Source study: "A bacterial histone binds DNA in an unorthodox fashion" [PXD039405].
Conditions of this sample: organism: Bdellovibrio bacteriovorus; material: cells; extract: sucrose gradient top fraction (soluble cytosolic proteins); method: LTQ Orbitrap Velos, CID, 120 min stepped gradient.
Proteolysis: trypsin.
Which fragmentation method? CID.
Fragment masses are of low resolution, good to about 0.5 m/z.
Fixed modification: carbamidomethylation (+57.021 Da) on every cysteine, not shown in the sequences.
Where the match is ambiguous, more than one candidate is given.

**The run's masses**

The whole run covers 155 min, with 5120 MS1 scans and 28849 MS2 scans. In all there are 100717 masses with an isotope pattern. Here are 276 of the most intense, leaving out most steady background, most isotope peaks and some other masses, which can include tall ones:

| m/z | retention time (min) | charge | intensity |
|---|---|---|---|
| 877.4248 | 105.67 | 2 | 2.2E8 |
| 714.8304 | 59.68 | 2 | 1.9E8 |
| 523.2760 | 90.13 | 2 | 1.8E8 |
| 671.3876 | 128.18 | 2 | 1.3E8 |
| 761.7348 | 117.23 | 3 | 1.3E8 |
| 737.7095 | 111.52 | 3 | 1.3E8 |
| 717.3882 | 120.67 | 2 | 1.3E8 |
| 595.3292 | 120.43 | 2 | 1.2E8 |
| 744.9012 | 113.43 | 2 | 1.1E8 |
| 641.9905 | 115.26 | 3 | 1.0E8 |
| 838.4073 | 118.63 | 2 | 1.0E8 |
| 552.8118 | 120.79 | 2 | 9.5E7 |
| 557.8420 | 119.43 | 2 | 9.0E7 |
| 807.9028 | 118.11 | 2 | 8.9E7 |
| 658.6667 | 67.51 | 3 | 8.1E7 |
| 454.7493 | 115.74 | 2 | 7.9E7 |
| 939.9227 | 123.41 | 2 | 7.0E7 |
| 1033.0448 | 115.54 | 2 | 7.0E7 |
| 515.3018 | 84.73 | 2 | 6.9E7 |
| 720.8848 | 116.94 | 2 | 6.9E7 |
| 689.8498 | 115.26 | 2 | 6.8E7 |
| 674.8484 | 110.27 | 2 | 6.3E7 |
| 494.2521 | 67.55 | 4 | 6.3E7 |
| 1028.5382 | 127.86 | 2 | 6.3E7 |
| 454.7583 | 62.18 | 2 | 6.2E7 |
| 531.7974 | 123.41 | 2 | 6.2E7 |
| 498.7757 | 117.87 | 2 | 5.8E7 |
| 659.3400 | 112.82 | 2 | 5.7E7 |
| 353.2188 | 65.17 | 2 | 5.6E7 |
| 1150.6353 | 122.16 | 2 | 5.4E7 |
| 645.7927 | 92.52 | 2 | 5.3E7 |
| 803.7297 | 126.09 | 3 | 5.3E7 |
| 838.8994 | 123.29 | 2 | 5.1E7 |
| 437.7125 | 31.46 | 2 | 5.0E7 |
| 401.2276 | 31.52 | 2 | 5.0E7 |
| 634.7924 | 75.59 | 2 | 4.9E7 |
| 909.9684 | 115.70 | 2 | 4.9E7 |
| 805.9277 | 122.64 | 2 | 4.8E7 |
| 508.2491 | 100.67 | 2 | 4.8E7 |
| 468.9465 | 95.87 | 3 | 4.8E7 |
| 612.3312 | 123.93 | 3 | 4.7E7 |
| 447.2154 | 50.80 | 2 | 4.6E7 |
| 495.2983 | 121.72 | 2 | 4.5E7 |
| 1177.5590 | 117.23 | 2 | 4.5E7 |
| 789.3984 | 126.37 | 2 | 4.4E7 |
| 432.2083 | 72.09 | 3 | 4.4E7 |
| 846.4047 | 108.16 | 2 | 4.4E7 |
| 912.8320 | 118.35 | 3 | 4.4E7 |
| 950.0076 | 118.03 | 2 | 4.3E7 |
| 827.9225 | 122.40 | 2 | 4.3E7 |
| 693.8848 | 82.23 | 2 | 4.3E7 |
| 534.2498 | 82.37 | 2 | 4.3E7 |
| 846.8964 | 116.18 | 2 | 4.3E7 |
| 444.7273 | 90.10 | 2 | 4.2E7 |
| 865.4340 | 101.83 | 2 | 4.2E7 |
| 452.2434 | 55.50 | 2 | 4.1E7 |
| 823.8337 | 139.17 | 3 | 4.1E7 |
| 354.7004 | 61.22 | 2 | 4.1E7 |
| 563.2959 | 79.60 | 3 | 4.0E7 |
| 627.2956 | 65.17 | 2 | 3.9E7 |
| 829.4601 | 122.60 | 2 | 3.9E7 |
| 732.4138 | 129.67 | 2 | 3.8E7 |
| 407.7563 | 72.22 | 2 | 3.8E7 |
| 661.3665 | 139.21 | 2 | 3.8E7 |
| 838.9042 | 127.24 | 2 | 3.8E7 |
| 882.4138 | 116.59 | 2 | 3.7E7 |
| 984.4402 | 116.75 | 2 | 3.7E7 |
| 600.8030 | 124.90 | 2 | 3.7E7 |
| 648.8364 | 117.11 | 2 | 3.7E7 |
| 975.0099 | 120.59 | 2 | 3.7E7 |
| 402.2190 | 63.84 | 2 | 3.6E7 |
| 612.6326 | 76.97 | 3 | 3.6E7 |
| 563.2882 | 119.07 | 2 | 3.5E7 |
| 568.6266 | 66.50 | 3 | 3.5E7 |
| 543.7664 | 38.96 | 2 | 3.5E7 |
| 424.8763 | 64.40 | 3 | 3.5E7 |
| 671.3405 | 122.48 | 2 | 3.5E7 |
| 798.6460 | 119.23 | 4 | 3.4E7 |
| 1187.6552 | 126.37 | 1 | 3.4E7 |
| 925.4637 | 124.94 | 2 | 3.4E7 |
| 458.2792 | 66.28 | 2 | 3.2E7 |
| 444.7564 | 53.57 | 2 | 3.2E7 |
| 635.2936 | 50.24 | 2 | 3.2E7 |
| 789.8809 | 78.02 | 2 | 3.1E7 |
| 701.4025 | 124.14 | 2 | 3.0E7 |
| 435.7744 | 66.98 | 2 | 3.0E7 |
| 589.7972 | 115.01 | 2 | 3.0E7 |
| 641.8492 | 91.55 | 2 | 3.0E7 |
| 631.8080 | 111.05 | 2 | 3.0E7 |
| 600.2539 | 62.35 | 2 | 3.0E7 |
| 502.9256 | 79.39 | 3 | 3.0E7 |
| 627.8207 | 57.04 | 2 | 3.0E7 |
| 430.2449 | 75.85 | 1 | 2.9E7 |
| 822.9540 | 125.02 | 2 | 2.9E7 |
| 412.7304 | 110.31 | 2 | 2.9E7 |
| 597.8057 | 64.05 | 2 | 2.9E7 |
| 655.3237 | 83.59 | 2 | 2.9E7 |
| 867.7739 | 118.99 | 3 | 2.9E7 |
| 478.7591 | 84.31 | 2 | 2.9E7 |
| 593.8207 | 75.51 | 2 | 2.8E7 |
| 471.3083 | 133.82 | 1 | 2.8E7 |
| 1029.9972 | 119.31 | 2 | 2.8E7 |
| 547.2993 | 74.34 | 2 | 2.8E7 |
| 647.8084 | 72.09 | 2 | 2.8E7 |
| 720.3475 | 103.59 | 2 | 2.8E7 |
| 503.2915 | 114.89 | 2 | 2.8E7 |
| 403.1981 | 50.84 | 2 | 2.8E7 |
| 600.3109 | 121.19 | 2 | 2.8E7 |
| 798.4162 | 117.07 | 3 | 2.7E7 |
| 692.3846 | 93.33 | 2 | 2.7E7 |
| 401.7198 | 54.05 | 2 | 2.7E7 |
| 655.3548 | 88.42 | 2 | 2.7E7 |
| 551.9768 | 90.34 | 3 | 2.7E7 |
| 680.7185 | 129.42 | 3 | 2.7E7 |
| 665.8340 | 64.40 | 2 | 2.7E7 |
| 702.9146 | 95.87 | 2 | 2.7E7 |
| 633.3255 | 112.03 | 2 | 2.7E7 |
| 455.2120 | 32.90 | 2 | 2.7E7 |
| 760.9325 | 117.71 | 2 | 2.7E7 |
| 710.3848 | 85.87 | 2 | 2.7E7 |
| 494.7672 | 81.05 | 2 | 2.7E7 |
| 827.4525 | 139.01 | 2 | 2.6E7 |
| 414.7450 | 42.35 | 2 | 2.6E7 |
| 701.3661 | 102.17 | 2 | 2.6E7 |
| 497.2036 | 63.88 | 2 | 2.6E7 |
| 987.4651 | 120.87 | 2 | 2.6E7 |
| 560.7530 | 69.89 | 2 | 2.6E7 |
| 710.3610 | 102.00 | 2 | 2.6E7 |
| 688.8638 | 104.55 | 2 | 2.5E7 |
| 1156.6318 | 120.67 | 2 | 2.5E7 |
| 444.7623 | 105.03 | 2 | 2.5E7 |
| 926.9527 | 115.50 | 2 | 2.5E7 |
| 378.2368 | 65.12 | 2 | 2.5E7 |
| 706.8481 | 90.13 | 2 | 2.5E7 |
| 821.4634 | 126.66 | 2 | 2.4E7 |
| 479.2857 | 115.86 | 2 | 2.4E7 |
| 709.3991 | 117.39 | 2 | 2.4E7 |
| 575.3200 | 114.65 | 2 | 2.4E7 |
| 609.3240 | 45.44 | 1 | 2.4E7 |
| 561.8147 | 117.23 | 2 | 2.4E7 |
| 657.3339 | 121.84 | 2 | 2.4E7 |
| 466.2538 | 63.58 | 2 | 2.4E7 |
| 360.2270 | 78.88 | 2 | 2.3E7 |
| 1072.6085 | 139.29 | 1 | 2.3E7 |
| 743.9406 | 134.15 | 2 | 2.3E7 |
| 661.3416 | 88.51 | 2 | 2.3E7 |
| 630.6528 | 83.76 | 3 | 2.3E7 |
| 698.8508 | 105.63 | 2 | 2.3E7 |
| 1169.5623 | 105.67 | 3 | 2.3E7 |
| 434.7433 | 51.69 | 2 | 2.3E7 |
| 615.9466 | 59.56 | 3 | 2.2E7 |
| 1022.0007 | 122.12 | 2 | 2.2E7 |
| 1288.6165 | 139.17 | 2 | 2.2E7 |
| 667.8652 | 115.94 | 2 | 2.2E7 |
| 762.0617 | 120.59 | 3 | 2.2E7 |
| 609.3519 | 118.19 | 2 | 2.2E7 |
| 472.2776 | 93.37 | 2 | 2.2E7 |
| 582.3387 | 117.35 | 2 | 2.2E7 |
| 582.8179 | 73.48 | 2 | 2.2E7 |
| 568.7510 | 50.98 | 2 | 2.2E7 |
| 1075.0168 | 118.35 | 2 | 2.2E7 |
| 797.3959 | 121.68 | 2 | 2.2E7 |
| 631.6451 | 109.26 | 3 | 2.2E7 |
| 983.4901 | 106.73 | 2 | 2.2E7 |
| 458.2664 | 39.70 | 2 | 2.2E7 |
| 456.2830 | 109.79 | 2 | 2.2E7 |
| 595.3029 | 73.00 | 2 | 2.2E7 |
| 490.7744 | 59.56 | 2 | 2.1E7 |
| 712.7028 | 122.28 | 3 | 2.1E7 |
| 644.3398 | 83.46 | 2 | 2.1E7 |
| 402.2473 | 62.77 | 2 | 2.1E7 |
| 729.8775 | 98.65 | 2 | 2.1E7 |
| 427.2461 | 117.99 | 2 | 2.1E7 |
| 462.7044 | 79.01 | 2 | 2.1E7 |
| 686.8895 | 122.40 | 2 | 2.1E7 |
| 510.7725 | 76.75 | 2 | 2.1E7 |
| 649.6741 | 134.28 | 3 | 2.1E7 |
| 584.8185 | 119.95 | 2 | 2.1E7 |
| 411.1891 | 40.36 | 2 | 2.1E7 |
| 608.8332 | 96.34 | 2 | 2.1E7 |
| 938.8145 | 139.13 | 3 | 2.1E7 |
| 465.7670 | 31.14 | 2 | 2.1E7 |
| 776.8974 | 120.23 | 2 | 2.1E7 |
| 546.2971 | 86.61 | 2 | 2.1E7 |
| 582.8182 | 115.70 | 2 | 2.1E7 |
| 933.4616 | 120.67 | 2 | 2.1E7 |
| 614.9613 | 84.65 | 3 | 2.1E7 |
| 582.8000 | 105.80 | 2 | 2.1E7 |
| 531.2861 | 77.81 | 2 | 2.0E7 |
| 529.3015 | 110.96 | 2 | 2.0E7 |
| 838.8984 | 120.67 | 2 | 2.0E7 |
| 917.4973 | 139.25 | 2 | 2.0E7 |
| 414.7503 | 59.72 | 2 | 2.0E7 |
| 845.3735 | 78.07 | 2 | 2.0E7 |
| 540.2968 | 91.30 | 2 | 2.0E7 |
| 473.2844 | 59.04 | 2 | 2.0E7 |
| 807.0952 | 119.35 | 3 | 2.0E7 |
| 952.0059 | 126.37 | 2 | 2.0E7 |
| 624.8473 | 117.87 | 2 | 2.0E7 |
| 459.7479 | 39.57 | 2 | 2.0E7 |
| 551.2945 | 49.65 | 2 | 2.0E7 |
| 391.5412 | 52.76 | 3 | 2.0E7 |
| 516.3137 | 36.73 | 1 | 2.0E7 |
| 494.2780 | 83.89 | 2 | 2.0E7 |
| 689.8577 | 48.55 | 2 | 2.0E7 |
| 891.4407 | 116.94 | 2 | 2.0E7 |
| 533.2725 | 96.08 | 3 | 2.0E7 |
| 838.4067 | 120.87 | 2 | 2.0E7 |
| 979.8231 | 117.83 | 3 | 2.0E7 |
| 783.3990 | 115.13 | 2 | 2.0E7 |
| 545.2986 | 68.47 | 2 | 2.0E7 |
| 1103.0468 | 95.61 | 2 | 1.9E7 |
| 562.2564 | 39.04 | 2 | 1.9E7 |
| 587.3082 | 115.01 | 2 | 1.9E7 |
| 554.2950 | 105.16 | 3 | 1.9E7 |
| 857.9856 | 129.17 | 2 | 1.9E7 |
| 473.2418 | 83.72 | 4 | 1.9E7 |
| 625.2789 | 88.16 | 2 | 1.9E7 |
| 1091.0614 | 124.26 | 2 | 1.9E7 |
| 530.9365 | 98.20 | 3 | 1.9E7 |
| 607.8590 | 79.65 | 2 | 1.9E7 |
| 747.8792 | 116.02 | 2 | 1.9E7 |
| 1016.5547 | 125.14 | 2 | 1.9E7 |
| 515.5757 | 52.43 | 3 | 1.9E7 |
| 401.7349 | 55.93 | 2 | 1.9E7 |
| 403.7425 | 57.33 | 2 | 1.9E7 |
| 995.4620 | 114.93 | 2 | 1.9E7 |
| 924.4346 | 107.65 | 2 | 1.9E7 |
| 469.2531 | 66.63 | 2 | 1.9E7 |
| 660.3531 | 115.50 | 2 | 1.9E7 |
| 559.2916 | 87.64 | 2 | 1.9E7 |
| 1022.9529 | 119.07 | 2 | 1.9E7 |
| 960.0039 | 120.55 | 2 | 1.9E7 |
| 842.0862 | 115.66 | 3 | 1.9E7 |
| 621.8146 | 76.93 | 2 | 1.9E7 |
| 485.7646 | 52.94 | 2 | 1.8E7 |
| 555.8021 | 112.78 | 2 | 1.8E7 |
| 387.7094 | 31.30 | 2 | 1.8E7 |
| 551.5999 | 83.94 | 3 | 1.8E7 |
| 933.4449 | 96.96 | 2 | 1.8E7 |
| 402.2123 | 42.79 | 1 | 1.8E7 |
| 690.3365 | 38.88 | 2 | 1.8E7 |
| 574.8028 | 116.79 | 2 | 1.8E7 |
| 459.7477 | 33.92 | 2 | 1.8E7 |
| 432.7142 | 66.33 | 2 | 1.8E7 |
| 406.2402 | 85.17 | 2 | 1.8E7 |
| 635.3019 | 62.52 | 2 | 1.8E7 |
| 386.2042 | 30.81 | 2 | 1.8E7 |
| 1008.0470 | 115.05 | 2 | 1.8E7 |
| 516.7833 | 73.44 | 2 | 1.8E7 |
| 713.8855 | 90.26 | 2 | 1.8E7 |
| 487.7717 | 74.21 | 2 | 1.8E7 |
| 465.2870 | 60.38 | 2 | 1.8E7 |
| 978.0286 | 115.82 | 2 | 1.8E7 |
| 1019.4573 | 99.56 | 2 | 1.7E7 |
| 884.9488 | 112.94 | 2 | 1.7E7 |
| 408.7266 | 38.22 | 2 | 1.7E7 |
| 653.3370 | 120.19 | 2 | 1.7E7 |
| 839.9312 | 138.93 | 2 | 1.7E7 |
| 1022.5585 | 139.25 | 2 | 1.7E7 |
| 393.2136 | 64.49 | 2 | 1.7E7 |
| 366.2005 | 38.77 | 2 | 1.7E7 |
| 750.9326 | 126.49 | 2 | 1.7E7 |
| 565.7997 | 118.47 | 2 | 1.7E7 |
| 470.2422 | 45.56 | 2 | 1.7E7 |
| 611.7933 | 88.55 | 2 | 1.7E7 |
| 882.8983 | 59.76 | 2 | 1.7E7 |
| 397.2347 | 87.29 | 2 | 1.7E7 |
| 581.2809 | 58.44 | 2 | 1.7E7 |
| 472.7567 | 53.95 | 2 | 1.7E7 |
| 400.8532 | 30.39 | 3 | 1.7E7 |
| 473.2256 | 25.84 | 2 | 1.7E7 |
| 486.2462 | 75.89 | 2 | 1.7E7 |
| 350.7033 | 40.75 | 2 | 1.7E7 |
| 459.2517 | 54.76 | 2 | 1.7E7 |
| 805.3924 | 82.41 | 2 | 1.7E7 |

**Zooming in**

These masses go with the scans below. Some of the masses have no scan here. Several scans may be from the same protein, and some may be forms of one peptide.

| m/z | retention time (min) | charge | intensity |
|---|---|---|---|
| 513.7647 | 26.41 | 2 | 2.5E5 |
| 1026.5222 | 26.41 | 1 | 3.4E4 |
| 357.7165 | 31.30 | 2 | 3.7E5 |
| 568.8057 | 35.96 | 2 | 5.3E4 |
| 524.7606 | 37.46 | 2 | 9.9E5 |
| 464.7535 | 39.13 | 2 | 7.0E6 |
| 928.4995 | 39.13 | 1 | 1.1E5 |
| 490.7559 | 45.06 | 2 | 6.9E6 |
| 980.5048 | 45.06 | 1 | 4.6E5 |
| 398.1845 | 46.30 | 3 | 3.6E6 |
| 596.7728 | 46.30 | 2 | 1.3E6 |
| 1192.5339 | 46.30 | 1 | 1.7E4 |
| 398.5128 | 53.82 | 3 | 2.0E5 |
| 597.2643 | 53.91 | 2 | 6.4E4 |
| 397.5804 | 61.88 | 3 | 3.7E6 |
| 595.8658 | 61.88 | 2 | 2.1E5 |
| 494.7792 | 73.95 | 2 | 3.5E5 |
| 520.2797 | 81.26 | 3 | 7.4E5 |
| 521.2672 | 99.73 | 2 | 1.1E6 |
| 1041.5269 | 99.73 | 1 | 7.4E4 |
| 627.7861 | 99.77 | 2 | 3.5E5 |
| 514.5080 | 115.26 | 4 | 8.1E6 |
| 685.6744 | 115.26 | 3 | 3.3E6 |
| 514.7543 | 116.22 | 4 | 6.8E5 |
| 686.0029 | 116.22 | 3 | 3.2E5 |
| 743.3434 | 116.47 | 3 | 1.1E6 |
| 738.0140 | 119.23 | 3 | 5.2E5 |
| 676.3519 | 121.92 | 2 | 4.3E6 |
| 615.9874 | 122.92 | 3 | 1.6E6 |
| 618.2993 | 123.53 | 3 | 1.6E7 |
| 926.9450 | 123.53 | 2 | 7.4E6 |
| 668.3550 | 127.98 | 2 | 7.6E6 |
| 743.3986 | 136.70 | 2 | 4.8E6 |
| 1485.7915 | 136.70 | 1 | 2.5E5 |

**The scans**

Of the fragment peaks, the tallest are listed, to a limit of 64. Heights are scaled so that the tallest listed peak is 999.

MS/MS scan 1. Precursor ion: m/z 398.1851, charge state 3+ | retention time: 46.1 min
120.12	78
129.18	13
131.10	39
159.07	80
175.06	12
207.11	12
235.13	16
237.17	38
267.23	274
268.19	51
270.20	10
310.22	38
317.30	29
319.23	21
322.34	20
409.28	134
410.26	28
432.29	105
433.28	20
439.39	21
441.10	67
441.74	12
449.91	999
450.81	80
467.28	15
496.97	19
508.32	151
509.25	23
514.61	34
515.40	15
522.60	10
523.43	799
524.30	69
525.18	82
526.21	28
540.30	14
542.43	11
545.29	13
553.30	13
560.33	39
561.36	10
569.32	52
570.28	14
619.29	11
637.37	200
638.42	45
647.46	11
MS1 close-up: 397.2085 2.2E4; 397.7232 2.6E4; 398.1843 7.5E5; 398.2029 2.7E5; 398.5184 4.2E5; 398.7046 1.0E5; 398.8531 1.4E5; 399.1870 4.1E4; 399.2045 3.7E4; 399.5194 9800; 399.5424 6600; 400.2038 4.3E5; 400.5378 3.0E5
Call: FFDDVHNNGK - 99%
Marked peaks:
mz,ion
267.23,a2
432.29,y4
433.28,y4 isotope
449.91,y8^2
523.43,y9^2
525.18,b4
526.21,b4 isotope
569.32,y5
570.28,y5 isotope

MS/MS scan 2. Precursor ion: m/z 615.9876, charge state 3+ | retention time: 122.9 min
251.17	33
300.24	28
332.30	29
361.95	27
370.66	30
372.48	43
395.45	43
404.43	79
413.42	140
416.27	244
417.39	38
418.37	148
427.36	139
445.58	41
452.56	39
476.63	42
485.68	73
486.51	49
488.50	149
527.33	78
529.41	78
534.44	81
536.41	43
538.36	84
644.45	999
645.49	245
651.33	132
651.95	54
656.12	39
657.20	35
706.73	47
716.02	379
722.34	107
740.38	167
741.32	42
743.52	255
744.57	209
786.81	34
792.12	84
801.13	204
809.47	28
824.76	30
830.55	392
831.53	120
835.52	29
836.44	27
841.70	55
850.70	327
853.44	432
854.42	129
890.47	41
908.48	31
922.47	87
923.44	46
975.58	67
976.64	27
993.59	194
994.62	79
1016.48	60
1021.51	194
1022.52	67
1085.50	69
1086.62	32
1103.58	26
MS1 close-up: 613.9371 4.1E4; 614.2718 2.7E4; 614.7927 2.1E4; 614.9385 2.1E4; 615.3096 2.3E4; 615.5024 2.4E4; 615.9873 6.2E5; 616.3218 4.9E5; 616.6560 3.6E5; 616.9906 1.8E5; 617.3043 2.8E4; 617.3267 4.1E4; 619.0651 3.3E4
Call: M(ox)GRDYTIYSVVEGLVK - 99%
Marked peaks:
mz,ion
370.66,b6^2
427.36,b7^2
488.50,y9-H2O^2
527.33,y5-H2O
644.45,y6
645.49,y6 isotope
651.33,b11^2
716.02,b12^2
722.34,b6-H2O
740.38,b6
741.32,b6 isotope
743.52,y7
792.12,b14-H2O^2
801.13,b14^2
830.55,y8
831.53,y8 isotope
835.52,b7-H2O
850.70,b15^2
853.44,b7
854.42,b7 isotope
975.58,y9-H2O
976.64,y9-H2O isotope
993.59,y9
994.62,y9 isotope
1016.48,b8
1085.50,b9-H2O
1086.62,b9-H2O isotope
1103.58,b9

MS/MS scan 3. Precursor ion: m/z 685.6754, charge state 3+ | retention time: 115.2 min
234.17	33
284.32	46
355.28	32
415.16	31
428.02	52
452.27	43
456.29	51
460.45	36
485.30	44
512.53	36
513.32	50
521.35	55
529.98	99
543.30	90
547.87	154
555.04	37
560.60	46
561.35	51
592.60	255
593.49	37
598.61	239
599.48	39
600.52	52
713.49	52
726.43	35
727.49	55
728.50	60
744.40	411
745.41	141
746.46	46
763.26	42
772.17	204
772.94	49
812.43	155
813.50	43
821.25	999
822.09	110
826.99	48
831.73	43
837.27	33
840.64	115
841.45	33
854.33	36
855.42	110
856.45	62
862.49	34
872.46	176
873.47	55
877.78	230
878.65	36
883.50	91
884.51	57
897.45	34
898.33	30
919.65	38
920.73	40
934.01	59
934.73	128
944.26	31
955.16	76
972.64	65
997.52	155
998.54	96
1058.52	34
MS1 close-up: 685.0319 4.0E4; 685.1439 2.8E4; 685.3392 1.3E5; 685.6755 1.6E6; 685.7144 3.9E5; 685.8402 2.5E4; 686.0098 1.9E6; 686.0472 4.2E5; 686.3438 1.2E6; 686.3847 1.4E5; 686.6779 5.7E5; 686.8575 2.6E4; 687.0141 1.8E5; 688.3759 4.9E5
Call: FDLHSLVANWQNSSTHAK - 99%
Marked peaks:
mz,ion
355.28,y3
456.29,y4
513.32,b4
529.98,y9^2
543.30,y5
592.60,b10^2 or y16-H2O^3
598.61,y16^3
726.43,y7-H2O
728.50,y13^2
744.40,y7
745.41,y7 isotope
772.17,y14^2
812.43,b7
813.50,b7 isotope
840.64,y15^2
855.42,y8-NH3
856.45,y8-NH3 isotope
872.46,y8
873.47,y8 isotope
883.50,b8
884.51,b8 isotope
919.65,b16^2
997.52,b9
998.54,b9 isotope
1058.52,y9

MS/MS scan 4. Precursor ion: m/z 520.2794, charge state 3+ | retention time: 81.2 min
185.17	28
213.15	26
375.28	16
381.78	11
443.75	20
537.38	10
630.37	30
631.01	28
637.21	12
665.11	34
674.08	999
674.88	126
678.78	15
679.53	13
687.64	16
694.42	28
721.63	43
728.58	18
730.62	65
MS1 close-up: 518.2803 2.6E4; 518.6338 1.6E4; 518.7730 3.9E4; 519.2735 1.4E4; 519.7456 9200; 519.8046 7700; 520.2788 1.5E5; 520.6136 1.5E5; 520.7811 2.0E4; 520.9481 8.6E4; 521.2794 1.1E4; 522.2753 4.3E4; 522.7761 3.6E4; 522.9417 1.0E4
Call: VLSGEEHIGYVISR - 99%
Marked peaks:
mz,ion
185.17,a2
213.15,b2
630.37,y11^2
674.08,y12^2
694.42,y6
721.63,y13-H2O^2
730.62,y13^2

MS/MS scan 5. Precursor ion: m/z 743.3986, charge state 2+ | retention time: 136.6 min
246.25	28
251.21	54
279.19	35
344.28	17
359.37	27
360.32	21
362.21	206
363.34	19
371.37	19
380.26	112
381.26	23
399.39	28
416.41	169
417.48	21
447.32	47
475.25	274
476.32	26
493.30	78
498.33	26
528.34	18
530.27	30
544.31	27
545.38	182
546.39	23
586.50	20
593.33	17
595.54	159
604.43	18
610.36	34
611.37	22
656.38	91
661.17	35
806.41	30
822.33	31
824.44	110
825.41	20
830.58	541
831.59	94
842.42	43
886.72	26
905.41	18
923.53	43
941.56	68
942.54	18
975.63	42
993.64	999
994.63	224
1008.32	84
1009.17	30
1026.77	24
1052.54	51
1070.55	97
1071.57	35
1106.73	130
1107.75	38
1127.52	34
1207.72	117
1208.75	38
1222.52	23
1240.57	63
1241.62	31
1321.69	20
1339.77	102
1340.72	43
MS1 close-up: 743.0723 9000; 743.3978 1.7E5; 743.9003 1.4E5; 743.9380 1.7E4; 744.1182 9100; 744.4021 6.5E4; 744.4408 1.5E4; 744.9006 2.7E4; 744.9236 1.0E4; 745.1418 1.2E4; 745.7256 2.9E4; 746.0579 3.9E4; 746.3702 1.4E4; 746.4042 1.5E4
Compared with scan 2, the neutral mass is about 360.16 Da lighter. The peaks in common include scan 2's y8 and y9. Shifted by that mass: that scan's b6 to 380.26 (b3 here), b7 to 493.30 (b4 here), b8 to 656.38 (b5 here).
Call: DYTIYSVVEGLVK - 99%
Marked peaks:
mz,ion
246.25,y2
251.21,a2
279.19,b2
359.37,y3
362.21,b3-H2O
363.34,b3-H2O isotope
380.26,b3
381.26,b3 isotope
399.39,y4-NH3
416.41,y4
417.48,y4 isotope
475.25,b4-H2O
493.30,b4
528.34,y5-NH3
545.38,y5
546.39,y5 isotope
595.54,y11-H2O^2
656.38,b5
824.44,b7-H2O
825.41,b7-H2O isotope
830.58,y8
831.59,y8 isotope
842.42,b7
923.53,b8-H2O
941.56,b8
942.54,b8 isotope
975.63,y9-H2O
993.64,y9
994.63,y9 isotope
1052.54,b9-H2O
1070.55,b9
1071.57,b9 isotope
1106.73,y10
1107.75,y10 isotope
1127.52,b10
1207.72,y11
1208.75,y11 isotope
1240.57,b11
1241.62,b11 isotope
1321.69,b12-H2O
1339.77,b12
1340.72,b12 isotope

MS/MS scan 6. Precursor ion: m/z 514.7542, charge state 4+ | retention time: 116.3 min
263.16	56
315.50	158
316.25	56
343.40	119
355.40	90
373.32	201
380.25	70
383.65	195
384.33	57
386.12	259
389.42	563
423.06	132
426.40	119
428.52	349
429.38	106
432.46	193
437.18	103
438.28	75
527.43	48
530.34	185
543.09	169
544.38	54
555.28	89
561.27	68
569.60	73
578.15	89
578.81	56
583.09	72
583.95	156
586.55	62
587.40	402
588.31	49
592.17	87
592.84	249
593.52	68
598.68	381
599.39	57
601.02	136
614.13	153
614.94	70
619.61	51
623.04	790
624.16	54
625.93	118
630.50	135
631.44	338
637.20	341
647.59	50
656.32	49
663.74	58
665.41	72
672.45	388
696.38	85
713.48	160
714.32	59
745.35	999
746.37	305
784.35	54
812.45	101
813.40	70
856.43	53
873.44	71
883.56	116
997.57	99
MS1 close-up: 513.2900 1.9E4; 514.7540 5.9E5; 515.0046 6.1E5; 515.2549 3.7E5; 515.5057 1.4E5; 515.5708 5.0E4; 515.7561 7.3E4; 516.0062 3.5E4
Against scan 3, the neutral mass is about 0.98 Da heavier. The peaks in common include scan 3's b7, b8, b9, y3, y5, y9^2 and y16^3.
Call: FDLHSLVANWQN(deam)SSTHAK - 90%
Marked peaks:
mz,ion
263.16,b2
355.40,y3
373.32,y7^2
437.18,y8^2
530.34,y9^2
543.09,y5
587.40,y10^2
592.17,b10^2
598.68,y16^3
623.04,y11^2
630.50,y6
637.20,y17^3
656.32,b11^2
672.45,y12^2
713.48,b6
714.32,b6 isotope
745.35,y7
746.37,y7 isotope
812.45,b7
856.43,y8-NH3
873.44,y8
883.56,b8
997.57,b9

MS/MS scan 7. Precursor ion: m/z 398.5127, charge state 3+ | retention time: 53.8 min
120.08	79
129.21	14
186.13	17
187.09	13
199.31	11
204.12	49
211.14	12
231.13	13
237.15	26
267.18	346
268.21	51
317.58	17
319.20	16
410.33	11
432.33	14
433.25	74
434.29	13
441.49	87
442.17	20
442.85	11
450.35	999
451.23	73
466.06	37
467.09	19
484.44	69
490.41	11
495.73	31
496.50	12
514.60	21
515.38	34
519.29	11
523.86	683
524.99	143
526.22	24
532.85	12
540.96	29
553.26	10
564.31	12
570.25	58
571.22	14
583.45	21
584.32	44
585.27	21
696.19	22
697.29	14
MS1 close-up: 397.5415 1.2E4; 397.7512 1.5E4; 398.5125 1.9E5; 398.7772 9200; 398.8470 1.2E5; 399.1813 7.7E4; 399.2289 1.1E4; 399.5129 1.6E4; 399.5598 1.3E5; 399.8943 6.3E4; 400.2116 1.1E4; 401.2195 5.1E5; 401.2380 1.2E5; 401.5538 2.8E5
Call: FFDDVHNN(deam)GK - 98%
Marked peaks:
mz,ion
204.12,y2
267.18,a2
433.25,y4
434.29,y4 isotope
441.49,y8-H2O^2
450.35,y8^2
495.73,b8^2
523.86,y9^2
570.25,y5
571.22,y5 isotope

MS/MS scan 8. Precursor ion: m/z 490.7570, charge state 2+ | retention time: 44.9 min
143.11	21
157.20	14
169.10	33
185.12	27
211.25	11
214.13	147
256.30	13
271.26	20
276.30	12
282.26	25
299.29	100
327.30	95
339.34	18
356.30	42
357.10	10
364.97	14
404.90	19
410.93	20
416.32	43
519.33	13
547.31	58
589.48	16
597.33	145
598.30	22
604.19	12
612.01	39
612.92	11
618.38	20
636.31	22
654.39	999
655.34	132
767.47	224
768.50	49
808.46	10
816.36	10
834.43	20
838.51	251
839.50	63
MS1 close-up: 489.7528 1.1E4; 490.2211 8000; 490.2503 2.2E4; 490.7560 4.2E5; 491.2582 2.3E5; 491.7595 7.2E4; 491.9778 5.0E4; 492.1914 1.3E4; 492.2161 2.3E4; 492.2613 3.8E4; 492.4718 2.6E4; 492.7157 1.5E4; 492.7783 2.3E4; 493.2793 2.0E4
Call: AAALGYGTEK - 99%
Marked peaks:
mz,ion
143.11,b2
214.13,b3
299.29,a4 or y5^2
327.30,b4
356.30,a5
416.32,y4-H2O
547.31,b6
597.33,y5
598.30,y5 isotope
636.31,y6-H2O
654.39,y6
655.34,y6 isotope
767.47,y7
768.50,y7 isotope
834.43,b9
838.51,y8
839.50,y8 isotope

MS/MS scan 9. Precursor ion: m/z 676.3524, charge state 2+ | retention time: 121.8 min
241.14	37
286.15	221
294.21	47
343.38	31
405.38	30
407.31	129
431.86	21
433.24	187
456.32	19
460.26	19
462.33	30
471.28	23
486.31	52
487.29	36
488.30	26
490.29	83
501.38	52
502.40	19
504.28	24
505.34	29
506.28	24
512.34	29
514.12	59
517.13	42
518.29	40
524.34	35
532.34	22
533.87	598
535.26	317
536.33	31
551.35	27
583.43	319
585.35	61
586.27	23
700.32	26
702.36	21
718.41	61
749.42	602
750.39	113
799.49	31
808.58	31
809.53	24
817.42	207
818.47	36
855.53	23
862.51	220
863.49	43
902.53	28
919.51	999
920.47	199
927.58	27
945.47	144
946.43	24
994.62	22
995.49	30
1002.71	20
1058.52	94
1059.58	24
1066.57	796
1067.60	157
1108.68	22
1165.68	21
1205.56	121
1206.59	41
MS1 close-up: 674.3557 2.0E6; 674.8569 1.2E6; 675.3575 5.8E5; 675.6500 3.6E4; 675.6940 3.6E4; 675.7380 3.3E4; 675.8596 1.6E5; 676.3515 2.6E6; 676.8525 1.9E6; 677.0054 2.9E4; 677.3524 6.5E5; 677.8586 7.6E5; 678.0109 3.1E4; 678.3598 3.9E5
Call: DAVFGLDVQLM(ox)K - 99%
Marked peaks:
mz,ion
286.15,b3
294.21,y2
407.31,y3
431.86,y7^2
433.24,b4
462.33,a5
490.29,b5
533.87,y9^2
535.26,y4
536.33,y4 isotope
583.43,y10^2
585.35,b6-H2O
586.27,b6-H2O isotope
700.32,b7-H2O
718.41,b7
749.42,y6
750.39,y6 isotope
799.49,b8-H2O
817.42,b8
818.47,b8 isotope
862.51,y7
863.49,y7 isotope
902.53,y8-NH3
919.51,y8
920.47,y8 isotope
927.58,b9-H2O
945.47,b9
946.43,b9 isotope
1058.52,b10
1059.58,b10 isotope
1066.57,y9
1067.60,y9 isotope
1165.68,y10
1205.56,b11
1206.59,b11 isotope

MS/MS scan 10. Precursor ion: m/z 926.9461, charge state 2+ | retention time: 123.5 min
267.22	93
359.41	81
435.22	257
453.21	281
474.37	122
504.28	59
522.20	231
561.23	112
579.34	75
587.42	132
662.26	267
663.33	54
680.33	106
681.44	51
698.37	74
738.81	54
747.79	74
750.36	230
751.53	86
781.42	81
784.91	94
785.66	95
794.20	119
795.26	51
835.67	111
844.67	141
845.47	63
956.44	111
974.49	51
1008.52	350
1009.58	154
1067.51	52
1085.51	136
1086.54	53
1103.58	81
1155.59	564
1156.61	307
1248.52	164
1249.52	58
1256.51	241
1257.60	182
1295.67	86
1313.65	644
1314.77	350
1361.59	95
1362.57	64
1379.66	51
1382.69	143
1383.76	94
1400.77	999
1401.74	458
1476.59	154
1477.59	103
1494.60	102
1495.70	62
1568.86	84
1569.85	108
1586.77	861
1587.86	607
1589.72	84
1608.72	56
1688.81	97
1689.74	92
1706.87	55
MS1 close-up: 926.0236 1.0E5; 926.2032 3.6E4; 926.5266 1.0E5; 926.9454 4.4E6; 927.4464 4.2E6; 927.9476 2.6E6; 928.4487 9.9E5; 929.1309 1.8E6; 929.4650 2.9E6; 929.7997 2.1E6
Call: EHWSGTFEEYLDLVK - 99%
Marked peaks:
mz,ion
267.22,b2
359.41,y3
435.22,b3-H2O
453.21,b3
474.37,y4
522.20,b4-H2O
579.34,b5-H2O
587.42,y5
680.33,b6-H2O
681.44,b6-H2O isotope
698.37,b6
738.81,b12-H2O^2
747.79,b12^2
750.36,y6
751.53,y6 isotope
784.91,y13-H2O^2
794.20,y13^2
956.44,b8-H2O
974.49,b8
1008.52,y8
1009.58,y8 isotope
1085.51,b9-H2O
1086.54,b9-H2O isotope
1103.58,b9
1155.59,y9
1156.61,y9 isotope
1248.52,b10-H2O
1256.51,y10
1257.60,y10 isotope
1295.67,y11-H2O
1313.65,y11
1314.77,y11 isotope
1361.59,b11-H2O
1379.66,b11
1382.69,y12-H2O
1383.76,y12-H2O isotope
1400.77,y12
1401.74,y12 isotope
1476.59,b12-H2O
1477.59,b12-H2O isotope
1494.60,b12
1495.70,b12 isotope
1568.86,y13-H2O
1586.77,y13
1587.86,y13 isotope
1589.72,b13-H2O
1688.81,b14-H2O
1689.74,b14-H2O isotope

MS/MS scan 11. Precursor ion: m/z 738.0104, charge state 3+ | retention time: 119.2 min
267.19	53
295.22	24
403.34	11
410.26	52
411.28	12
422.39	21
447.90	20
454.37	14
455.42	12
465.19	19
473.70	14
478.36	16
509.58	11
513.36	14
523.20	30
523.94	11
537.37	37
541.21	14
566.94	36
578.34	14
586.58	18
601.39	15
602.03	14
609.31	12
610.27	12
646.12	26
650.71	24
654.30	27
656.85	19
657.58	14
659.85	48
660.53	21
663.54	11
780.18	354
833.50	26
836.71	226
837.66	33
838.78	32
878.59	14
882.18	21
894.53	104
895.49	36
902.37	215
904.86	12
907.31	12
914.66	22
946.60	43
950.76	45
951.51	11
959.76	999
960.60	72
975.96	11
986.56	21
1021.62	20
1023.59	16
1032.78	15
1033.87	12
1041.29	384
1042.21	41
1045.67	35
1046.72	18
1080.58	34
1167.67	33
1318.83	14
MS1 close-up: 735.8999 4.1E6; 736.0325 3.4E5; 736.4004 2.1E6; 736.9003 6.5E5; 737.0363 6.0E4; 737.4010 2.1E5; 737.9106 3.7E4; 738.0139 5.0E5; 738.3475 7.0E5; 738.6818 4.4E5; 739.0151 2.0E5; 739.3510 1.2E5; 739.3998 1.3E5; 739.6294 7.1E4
Call: MYDMIVEEGTETYLDFKK - 50%; alternatively MYDMIVEEGTETYIDFKK - 50%
Marked peaks under the best match:
mz,ion
267.19,a2
295.22,b2
410.26,b3
411.28,b3 isotope
422.39,y3
523.20,b4-H2O
537.37,y4
654.30,b5
780.18,y13^2
836.71,y14^2
902.37,y15^2
914.66,y7
959.76,y16^2
1041.29,y17^2

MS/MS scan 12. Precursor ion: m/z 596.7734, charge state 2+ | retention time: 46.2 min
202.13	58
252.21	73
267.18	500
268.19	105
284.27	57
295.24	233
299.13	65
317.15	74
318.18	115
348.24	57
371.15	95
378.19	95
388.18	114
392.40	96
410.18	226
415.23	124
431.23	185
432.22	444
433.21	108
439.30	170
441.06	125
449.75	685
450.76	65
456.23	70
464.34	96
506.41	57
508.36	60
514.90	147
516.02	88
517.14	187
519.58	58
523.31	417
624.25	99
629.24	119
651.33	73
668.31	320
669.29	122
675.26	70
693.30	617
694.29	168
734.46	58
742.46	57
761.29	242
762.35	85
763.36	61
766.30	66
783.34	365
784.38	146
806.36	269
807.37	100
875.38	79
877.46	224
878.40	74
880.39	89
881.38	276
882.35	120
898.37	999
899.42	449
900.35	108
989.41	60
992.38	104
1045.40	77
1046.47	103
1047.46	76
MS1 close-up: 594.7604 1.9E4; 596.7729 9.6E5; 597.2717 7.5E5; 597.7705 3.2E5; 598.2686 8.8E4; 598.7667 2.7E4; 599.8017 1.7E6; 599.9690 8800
The same neutral mass as scan 1, in a different charge state and at about the same time. Shared peaks include that scan's y4, y8^2 and y9^2.
Call: FFDDVHNNGK - 99%
Marked peaks:
mz,ion
267.18,a2
295.24,b2
318.18,y3
392.40,y7^2
410.18,b3
415.23,y4-NH3
432.22,y4
433.21,y4 isotope
449.75,y8^2
523.31,y9^2
624.25,b5
651.33,y6-NH3
668.31,y6
669.29,y6 isotope
761.29,b6
762.35,b6 isotope
766.30,y7-NH3
783.34,y7
784.38,y7 isotope
875.38,b7
880.39,y8-H2O
881.38,y8-NH3
882.35,y8-NH3 isotope
898.37,y8
899.42,y8 isotope
989.41,b8
1045.40,y9
1046.47,b9
1047.46,b9 isotope

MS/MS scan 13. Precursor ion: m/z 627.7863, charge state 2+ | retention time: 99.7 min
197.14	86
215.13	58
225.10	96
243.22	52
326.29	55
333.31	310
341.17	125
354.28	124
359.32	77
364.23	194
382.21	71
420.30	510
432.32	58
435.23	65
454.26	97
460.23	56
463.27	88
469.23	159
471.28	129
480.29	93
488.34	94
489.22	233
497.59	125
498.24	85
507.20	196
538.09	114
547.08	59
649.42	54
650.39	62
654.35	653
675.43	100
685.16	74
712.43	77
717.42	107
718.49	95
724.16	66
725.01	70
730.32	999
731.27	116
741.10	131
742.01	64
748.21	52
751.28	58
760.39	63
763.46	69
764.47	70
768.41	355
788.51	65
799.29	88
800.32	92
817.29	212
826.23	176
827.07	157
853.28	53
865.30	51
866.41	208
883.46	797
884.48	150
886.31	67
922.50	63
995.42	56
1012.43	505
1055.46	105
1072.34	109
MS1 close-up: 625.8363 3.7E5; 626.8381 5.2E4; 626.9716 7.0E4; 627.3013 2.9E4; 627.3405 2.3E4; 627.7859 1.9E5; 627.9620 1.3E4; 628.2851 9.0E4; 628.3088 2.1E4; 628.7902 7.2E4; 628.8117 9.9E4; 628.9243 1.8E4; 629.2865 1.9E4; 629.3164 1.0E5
Call: ELEDNFSSWK - 99%
Marked peaks:
mz,ion
215.13,a2
225.10,b2-H2O
243.22,b2
333.31,y2
354.28,b3-H2O
420.30,y3
469.23,b4-H2O
489.22,y4-H2O
507.20,y4
654.35,y5
730.32,b6-H2O
731.27,b6-H2O isotope
748.21,b6
751.28,y6-NH3
768.41,y6
817.29,b7-H2O
866.41,y7-NH3
883.46,y7
884.48,y7 isotope
922.50,b8
995.42,y8-NH3
1012.43,y8

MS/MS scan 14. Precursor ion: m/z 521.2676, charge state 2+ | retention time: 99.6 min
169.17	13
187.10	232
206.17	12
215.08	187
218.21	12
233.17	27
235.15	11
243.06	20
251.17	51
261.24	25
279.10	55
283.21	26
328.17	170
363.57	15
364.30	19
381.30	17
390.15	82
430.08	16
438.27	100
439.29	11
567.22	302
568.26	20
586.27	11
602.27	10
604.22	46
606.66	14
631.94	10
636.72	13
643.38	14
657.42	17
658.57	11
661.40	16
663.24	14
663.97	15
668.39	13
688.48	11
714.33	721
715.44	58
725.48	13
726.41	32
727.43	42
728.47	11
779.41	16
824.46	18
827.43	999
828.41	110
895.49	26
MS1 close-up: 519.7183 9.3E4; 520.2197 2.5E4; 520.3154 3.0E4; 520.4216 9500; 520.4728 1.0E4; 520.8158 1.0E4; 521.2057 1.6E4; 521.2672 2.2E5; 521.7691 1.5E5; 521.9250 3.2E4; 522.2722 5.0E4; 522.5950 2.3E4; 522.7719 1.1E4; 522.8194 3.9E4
Call: DVLFEGYAK - 99%
Marked peaks:
mz,ion
187.10,a2
215.08,b2
328.17,b3
438.27,y4
439.29,y4 isotope
567.22,y5
568.26,y5 isotope
604.22,b5
714.33,y6
715.44,y6 isotope
827.43,y7
828.41,y7 isotope
895.49,b8

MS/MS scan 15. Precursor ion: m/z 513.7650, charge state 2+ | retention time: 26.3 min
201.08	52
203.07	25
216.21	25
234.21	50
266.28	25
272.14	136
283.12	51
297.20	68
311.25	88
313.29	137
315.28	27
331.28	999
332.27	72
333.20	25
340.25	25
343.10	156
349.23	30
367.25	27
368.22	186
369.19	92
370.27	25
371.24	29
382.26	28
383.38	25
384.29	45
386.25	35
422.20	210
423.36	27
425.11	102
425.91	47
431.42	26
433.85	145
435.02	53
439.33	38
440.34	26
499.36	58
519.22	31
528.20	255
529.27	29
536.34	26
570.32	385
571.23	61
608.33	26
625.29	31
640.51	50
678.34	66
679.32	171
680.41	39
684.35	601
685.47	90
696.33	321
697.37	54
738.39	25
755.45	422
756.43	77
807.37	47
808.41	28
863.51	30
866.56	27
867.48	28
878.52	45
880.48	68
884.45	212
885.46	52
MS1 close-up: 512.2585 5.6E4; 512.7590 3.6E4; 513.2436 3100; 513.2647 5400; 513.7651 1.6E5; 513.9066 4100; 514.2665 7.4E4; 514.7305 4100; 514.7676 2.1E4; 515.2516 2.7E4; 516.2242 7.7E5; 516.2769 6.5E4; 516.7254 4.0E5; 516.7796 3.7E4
Call: AAEANAPAPSK - 99%
Marked peaks:
mz,ion
216.21,y2-H2O
234.21,y2
272.14,b3
331.28,y3
343.10,b4
384.29,y4-H2O
433.85,y9-H2O^2
499.36,y5
528.20,b6
529.27,b6 isotope
570.32,y6
571.23,y6 isotope
608.33,b7-NH3
625.29,b7
678.34,b8-H2O
679.32,b8-NH3
680.41,b8-NH3 isotope
684.35,y7
685.47,y7 isotope
696.33,b8
697.37,b8 isotope
738.39,y8-NH3
755.45,y8
756.43,y8 isotope
867.48,y9-NH3
880.48,b10
884.45,y9
885.46,y9 isotope

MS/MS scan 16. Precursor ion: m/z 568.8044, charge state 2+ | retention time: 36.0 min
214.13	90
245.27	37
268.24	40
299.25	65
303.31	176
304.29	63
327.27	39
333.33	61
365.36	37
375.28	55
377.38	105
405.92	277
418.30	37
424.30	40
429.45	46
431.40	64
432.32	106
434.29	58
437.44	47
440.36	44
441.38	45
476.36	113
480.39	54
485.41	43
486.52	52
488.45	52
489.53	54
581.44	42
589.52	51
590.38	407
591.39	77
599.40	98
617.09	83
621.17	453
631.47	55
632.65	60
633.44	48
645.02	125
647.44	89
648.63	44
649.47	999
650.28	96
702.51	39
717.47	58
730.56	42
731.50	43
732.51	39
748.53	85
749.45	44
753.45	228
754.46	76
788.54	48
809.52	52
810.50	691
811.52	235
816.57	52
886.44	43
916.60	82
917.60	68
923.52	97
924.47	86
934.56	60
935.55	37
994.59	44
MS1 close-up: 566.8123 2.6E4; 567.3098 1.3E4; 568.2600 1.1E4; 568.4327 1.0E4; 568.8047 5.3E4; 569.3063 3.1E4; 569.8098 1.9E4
Compared with scan 8, the neutral mass is about 156.09 Da heavier. Shared peaks include that scan's b3 and b4. Shifted by that mass: that scan's y5 to 753.45 (y6 here), y6 to 810.50 (y7 here), y7 to 923.52 (y8 here), y8 to 994.59 (y9 here).
Call: AAALGYGTEKR - 99%
Marked peaks:
mz,ion
214.13,b3
299.25,a4
303.31,y2
327.27,b4
377.38,y6^2
405.92,y7^2
432.32,y3
590.38,y5
591.39,y5 isotope
753.45,y6
754.46,y6 isotope
810.50,y7
811.52,y7 isotope
923.52,y8
934.56,a10
994.59,y9

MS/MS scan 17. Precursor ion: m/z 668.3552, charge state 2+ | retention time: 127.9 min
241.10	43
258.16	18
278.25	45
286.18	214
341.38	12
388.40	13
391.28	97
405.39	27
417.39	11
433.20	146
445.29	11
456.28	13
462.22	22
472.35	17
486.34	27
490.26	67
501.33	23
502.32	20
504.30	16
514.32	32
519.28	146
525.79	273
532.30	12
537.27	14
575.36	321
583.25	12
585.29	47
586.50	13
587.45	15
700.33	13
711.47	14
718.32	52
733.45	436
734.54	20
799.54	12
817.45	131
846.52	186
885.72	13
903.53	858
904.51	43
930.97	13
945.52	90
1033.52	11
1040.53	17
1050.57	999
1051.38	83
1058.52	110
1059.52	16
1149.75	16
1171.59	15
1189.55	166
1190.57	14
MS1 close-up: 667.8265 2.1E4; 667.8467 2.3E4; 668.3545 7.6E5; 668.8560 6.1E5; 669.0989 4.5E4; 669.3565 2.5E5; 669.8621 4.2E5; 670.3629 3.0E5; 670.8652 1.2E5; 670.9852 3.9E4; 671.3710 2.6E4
Against scan 9, this peptide measures about 15.99 Da lighter. Shared peaks include scan 9's b3, b4, b5, b7, b8, b9 and b10. Moved by the same mass: scan 9's b11 to 1189.55, y2 to 278.25, y3 to 391.28, y4 to 519.28, y6 to 733.45.
Call: DAVFGLDVQLMK - 99%
Marked peaks:
mz,ion
278.25,y2
286.18,b3
391.28,y3
405.39,a4
433.20,b4
462.22,a5
490.26,b5
501.33,y4-H2O
519.28,y4
525.79,y9^2
575.36,y10^2
585.29,b6-H2O
718.32,b7
733.45,y6
734.54,y6 isotope
817.45,b8
846.52,y7
903.53,y8
904.51,y8 isotope
945.52,b9
1050.57,y9
1051.38,y9 isotope
1058.52,b10
1059.52,b10 isotope
1189.55,b11
1190.57,b11 isotope

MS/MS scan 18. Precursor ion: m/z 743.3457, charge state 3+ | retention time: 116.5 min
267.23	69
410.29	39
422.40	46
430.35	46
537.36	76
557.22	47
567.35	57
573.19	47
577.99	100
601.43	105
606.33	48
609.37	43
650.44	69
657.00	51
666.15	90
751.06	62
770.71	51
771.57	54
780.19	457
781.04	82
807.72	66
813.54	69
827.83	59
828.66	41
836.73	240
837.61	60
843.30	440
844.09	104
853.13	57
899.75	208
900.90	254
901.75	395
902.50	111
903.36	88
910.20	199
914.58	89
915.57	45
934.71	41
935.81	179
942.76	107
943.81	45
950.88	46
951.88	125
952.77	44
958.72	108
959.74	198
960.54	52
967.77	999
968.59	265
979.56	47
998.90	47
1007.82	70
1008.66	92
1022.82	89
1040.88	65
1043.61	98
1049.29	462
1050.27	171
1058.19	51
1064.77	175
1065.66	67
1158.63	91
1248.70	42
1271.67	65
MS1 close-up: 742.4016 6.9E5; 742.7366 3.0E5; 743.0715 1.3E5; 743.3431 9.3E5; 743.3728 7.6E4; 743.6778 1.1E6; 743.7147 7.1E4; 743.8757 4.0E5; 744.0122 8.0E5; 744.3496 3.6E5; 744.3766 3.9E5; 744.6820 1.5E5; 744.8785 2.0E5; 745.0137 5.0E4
Call: MYDM(ox)IVEEGTETYLDFKK - 45%; alternatively MYDM(ox)IVEEGTETYIDFKK - 45%; alternatively M(ox)YDMIVEEGTETYLDFKK - 10%
Marked peaks under the best match:
mz,ion
267.23,a2
410.29,b3
422.40,y3
537.36,y4
557.22,b4
601.43,y10^2
650.44,y5
666.15,y11^2
780.19,y13^2
813.54,y6
836.73,y14^2
900.90,y15-H2O^2
910.20,y15^2
914.58,y7
915.57,y7 isotope
958.72,y16-H2O^2
967.77,y16^2
1043.61,y8
1049.29,y17^2

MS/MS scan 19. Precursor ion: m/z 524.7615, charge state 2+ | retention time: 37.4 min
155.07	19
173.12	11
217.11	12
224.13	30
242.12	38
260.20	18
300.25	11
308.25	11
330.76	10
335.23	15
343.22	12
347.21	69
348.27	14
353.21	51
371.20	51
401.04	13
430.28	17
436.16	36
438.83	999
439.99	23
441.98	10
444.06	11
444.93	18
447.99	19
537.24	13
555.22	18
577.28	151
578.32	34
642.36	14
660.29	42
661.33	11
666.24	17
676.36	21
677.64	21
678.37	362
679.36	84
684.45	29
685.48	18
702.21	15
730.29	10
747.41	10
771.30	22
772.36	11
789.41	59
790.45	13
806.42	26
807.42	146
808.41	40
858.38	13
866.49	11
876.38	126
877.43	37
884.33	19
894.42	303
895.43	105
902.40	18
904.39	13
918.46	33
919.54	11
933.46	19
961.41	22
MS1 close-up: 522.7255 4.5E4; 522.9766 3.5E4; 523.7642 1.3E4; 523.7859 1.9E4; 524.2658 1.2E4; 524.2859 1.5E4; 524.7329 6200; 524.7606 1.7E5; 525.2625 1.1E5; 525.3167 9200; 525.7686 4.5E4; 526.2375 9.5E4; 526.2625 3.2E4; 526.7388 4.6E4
Call: GPSETTESLK - 95%
Marked peaks:
mz,ion
224.13,b3-H2O
242.12,b3
347.21,y3
353.21,b4-H2O
371.20,b4
438.83,y8-H2O^2
577.28,y5
578.32,y5 isotope
660.29,y6-H2O
678.37,y6
679.36,y6 isotope
771.30,b8-H2O
772.36,b8-H2O isotope
807.42,y7
808.41,y7 isotope
876.38,y8-H2O
894.42,y8
895.43,y8 isotope

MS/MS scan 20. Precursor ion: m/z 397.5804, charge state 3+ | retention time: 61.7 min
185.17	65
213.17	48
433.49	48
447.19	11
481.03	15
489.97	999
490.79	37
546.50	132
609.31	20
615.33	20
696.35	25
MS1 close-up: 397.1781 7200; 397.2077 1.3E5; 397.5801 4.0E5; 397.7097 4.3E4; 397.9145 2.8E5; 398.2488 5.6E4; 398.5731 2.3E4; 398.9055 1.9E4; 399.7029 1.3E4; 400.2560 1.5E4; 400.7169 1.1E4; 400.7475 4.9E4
Call: VILLHGPVGSAK - 90%
Marked peaks:
mz,ion
185.17,a2
213.17,b2
433.49,y9^2
489.97,y10^2
546.50,y11^2
615.33,y7

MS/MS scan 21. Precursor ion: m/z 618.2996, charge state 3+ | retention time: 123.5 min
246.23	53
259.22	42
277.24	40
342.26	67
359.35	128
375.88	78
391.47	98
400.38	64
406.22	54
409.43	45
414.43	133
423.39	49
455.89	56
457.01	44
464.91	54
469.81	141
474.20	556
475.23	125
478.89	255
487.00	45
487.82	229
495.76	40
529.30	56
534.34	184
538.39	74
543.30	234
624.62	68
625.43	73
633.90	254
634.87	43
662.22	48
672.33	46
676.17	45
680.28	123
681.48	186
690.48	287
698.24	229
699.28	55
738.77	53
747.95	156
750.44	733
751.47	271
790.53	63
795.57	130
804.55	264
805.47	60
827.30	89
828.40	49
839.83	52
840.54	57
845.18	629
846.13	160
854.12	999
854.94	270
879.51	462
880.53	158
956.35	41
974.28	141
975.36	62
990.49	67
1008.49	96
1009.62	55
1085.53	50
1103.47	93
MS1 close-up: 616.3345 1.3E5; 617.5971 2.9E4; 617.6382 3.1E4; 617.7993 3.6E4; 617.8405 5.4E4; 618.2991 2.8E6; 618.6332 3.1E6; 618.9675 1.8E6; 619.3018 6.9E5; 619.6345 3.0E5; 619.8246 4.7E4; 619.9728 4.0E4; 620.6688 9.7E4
The same neutral mass as scan 10, at another charge and at about the same time. Recurring here: scan 10's b6, b8, b9, b12^2, y3, y4, y6 and y8.
Call: EHWSGTFEEYLDLVK - 99%
Marked peaks:
mz,ion
246.23,y2
342.26,y3-NH3
359.35,y3
375.88,y6^2
423.39,b7^2
474.20,y4
475.23,y4 isotope
478.89,b8-H2O^2
487.82,b8^2
543.30,b9-H2O^2
633.90,b10^2
680.28,b6-H2O
681.48,b11-H2O^2
690.48,b11^2
698.24,b6
699.28,b6 isotope
747.95,b12^2
750.44,y6
751.47,y6 isotope
795.57,b13-H2O^2
804.55,b13^2
827.30,b7-H2O
828.40,b7-H2O isotope
845.18,b7
846.13,b7 isotope
854.12,b14^2
879.51,y7
880.53,y7 isotope
956.35,b8-H2O
974.28,b8
975.36,b8 isotope
990.49,y8-H2O
1008.49,y8
1009.62,y8 isotope
1103.47,b9

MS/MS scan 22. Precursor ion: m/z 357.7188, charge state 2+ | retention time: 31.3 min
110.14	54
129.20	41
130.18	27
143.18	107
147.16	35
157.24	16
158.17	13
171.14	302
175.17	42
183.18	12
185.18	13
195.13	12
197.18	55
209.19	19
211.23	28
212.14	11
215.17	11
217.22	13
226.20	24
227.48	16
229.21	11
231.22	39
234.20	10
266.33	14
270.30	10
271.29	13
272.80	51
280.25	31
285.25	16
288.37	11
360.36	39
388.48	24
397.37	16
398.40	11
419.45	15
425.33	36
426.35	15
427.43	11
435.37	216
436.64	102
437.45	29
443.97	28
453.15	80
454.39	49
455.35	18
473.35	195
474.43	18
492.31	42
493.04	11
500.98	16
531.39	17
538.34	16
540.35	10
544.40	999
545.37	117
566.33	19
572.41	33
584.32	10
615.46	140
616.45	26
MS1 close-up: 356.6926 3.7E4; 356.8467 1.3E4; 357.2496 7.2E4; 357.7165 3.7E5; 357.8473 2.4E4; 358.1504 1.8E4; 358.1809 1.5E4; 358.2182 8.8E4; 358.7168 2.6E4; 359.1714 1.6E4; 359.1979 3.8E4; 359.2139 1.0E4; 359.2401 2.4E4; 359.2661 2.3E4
Call: VAAINAR - 80%
Marked peaks:
mz,ion
143.18,a2
171.14,b2
175.17,y1
272.80,y5^2
360.36,y3
473.35,y4
474.43,y4 isotope
544.40,y5
545.37,y5 isotope
615.46,y6
616.45,y6 isotope

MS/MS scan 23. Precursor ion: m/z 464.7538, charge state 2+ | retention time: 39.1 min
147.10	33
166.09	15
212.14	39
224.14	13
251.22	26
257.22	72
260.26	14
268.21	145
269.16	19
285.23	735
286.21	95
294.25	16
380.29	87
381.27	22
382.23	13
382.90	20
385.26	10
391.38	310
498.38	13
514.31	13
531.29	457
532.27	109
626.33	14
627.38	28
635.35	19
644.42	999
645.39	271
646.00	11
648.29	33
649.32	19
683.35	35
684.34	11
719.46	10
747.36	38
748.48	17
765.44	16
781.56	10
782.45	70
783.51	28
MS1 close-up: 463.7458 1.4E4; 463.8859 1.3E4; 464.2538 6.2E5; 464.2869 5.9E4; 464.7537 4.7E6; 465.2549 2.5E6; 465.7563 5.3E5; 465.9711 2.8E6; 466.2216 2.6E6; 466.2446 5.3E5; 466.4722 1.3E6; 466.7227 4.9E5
Call: FHLGNNVK - 99%
Marked peaks:
mz,ion
147.10,y1
257.22,a2
268.21,b2-NH3
285.23,b2
380.29,b3-H2O
391.38,y7^2
531.29,y5
532.27,y5 isotope
627.38,y6-NH3
644.42,y6
645.39,y6 isotope
683.35,b6
684.34,b6 isotope
782.45,b7
783.51,b7 isotope

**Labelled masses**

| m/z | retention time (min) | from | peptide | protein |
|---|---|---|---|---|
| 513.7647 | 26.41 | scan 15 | AAEANAPAPSK | Uncharacterized protein (Q6MRE0) |
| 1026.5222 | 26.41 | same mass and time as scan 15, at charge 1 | AAEANAPAPSK | Uncharacterized protein (Q6MRE0) |
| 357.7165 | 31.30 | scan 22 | VAAINAR (uncertain) | Antitoxin (Q6MMC8), if the peptide is right |
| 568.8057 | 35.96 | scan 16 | AAALGYGTEKR | prkA |
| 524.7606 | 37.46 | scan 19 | GPSETTESLK | Uncharacterized protein (Q6MRE0) |
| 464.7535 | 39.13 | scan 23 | FHLGNNVK | rplU |
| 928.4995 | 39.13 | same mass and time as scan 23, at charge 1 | FHLGNNVK | rplU |
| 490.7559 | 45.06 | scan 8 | AAALGYGTEK | prkA |
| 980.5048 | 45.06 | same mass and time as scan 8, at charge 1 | AAALGYGTEK | prkA |
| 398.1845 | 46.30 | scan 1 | FFDDVHNNGK | prkA |
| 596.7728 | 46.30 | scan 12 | FFDDVHNNGK | prkA |
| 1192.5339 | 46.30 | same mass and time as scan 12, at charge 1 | FFDDVHNNGK | prkA |
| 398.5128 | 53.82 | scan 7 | FFDDVHNN(deam)GK | prkA |
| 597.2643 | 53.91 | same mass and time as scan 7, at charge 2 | FFDDVHNN(deam)GK | prkA |
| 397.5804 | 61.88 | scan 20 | VILLHGPVGSAK | prkA |
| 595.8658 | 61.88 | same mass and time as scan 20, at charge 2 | VILLHGPVGSAK | prkA |
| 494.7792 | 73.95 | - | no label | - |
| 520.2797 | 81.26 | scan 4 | VLSGEEHIGYVISR | Uncharacterized protein (Q6MRE0) |
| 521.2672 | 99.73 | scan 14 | DVLFEGYAK | Uncharacterized protein (Q6MRE0) |
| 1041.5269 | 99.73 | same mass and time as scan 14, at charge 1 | DVLFEGYAK | Uncharacterized protein (Q6MRE0) |
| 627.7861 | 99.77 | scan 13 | ELEDNFSSWK | Antitoxin (Q6MMC8) |
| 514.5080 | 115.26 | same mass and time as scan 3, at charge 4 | FDLHSLVANWQNSSTHAK | prkA |
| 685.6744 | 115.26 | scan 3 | FDLHSLVANWQNSSTHAK | prkA |
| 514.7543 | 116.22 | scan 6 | FDLHSLVANWQN(deam)SSTHAK | prkA |
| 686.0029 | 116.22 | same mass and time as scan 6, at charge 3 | FDLHSLVANWQN(deam)SSTHAK | prkA |
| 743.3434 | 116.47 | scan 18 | MYDM(ox)IVEEGTETYLDFKK (site uncertain) | prkA |
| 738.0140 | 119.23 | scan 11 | MYDMIVEEGTETYLDFKK (I or L uncertain) | prkA |
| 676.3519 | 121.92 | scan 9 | DAVFGLDVQLM(ox)K | prkA |
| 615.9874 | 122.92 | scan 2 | M(ox)GRDYTIYSVVEGLVK | rplU |
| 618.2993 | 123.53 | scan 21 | EHWSGTFEEYLDLVK | prkA |
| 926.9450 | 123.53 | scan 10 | EHWSGTFEEYLDLVK | prkA |
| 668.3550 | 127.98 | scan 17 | DAVFGLDVQLMK | prkA |
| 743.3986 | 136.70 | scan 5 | DYTIYSVVEGLVK | rplU |
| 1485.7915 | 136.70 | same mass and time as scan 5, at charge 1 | DYTIYSVVEGLVK | rplU |

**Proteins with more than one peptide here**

- Scans 1, 3, 6, 7, 8, 9, 10, 11, 12, 16, 17, 18, 20 and 21: 8 peptides of Serine protein kinase (prkA, Q6MR70). These scans cover residues 5-37, 50-67, 74-95 and 102-124 of its 691 residues.
- Scans 2, 5 and 23: 3 peptides of Large ribosomal subunit protein bL21 (rplU, A0A1Z3N3V1). These scans cover residues 170-193 of its 211 residues.
- Scans 4, 14, 15 and 19: 4 peptides of Uncharacterized protein (Bd0147, Q6MRE0). These scans cover residues 41-63, 84-93 and 278-288 of its 311 residues.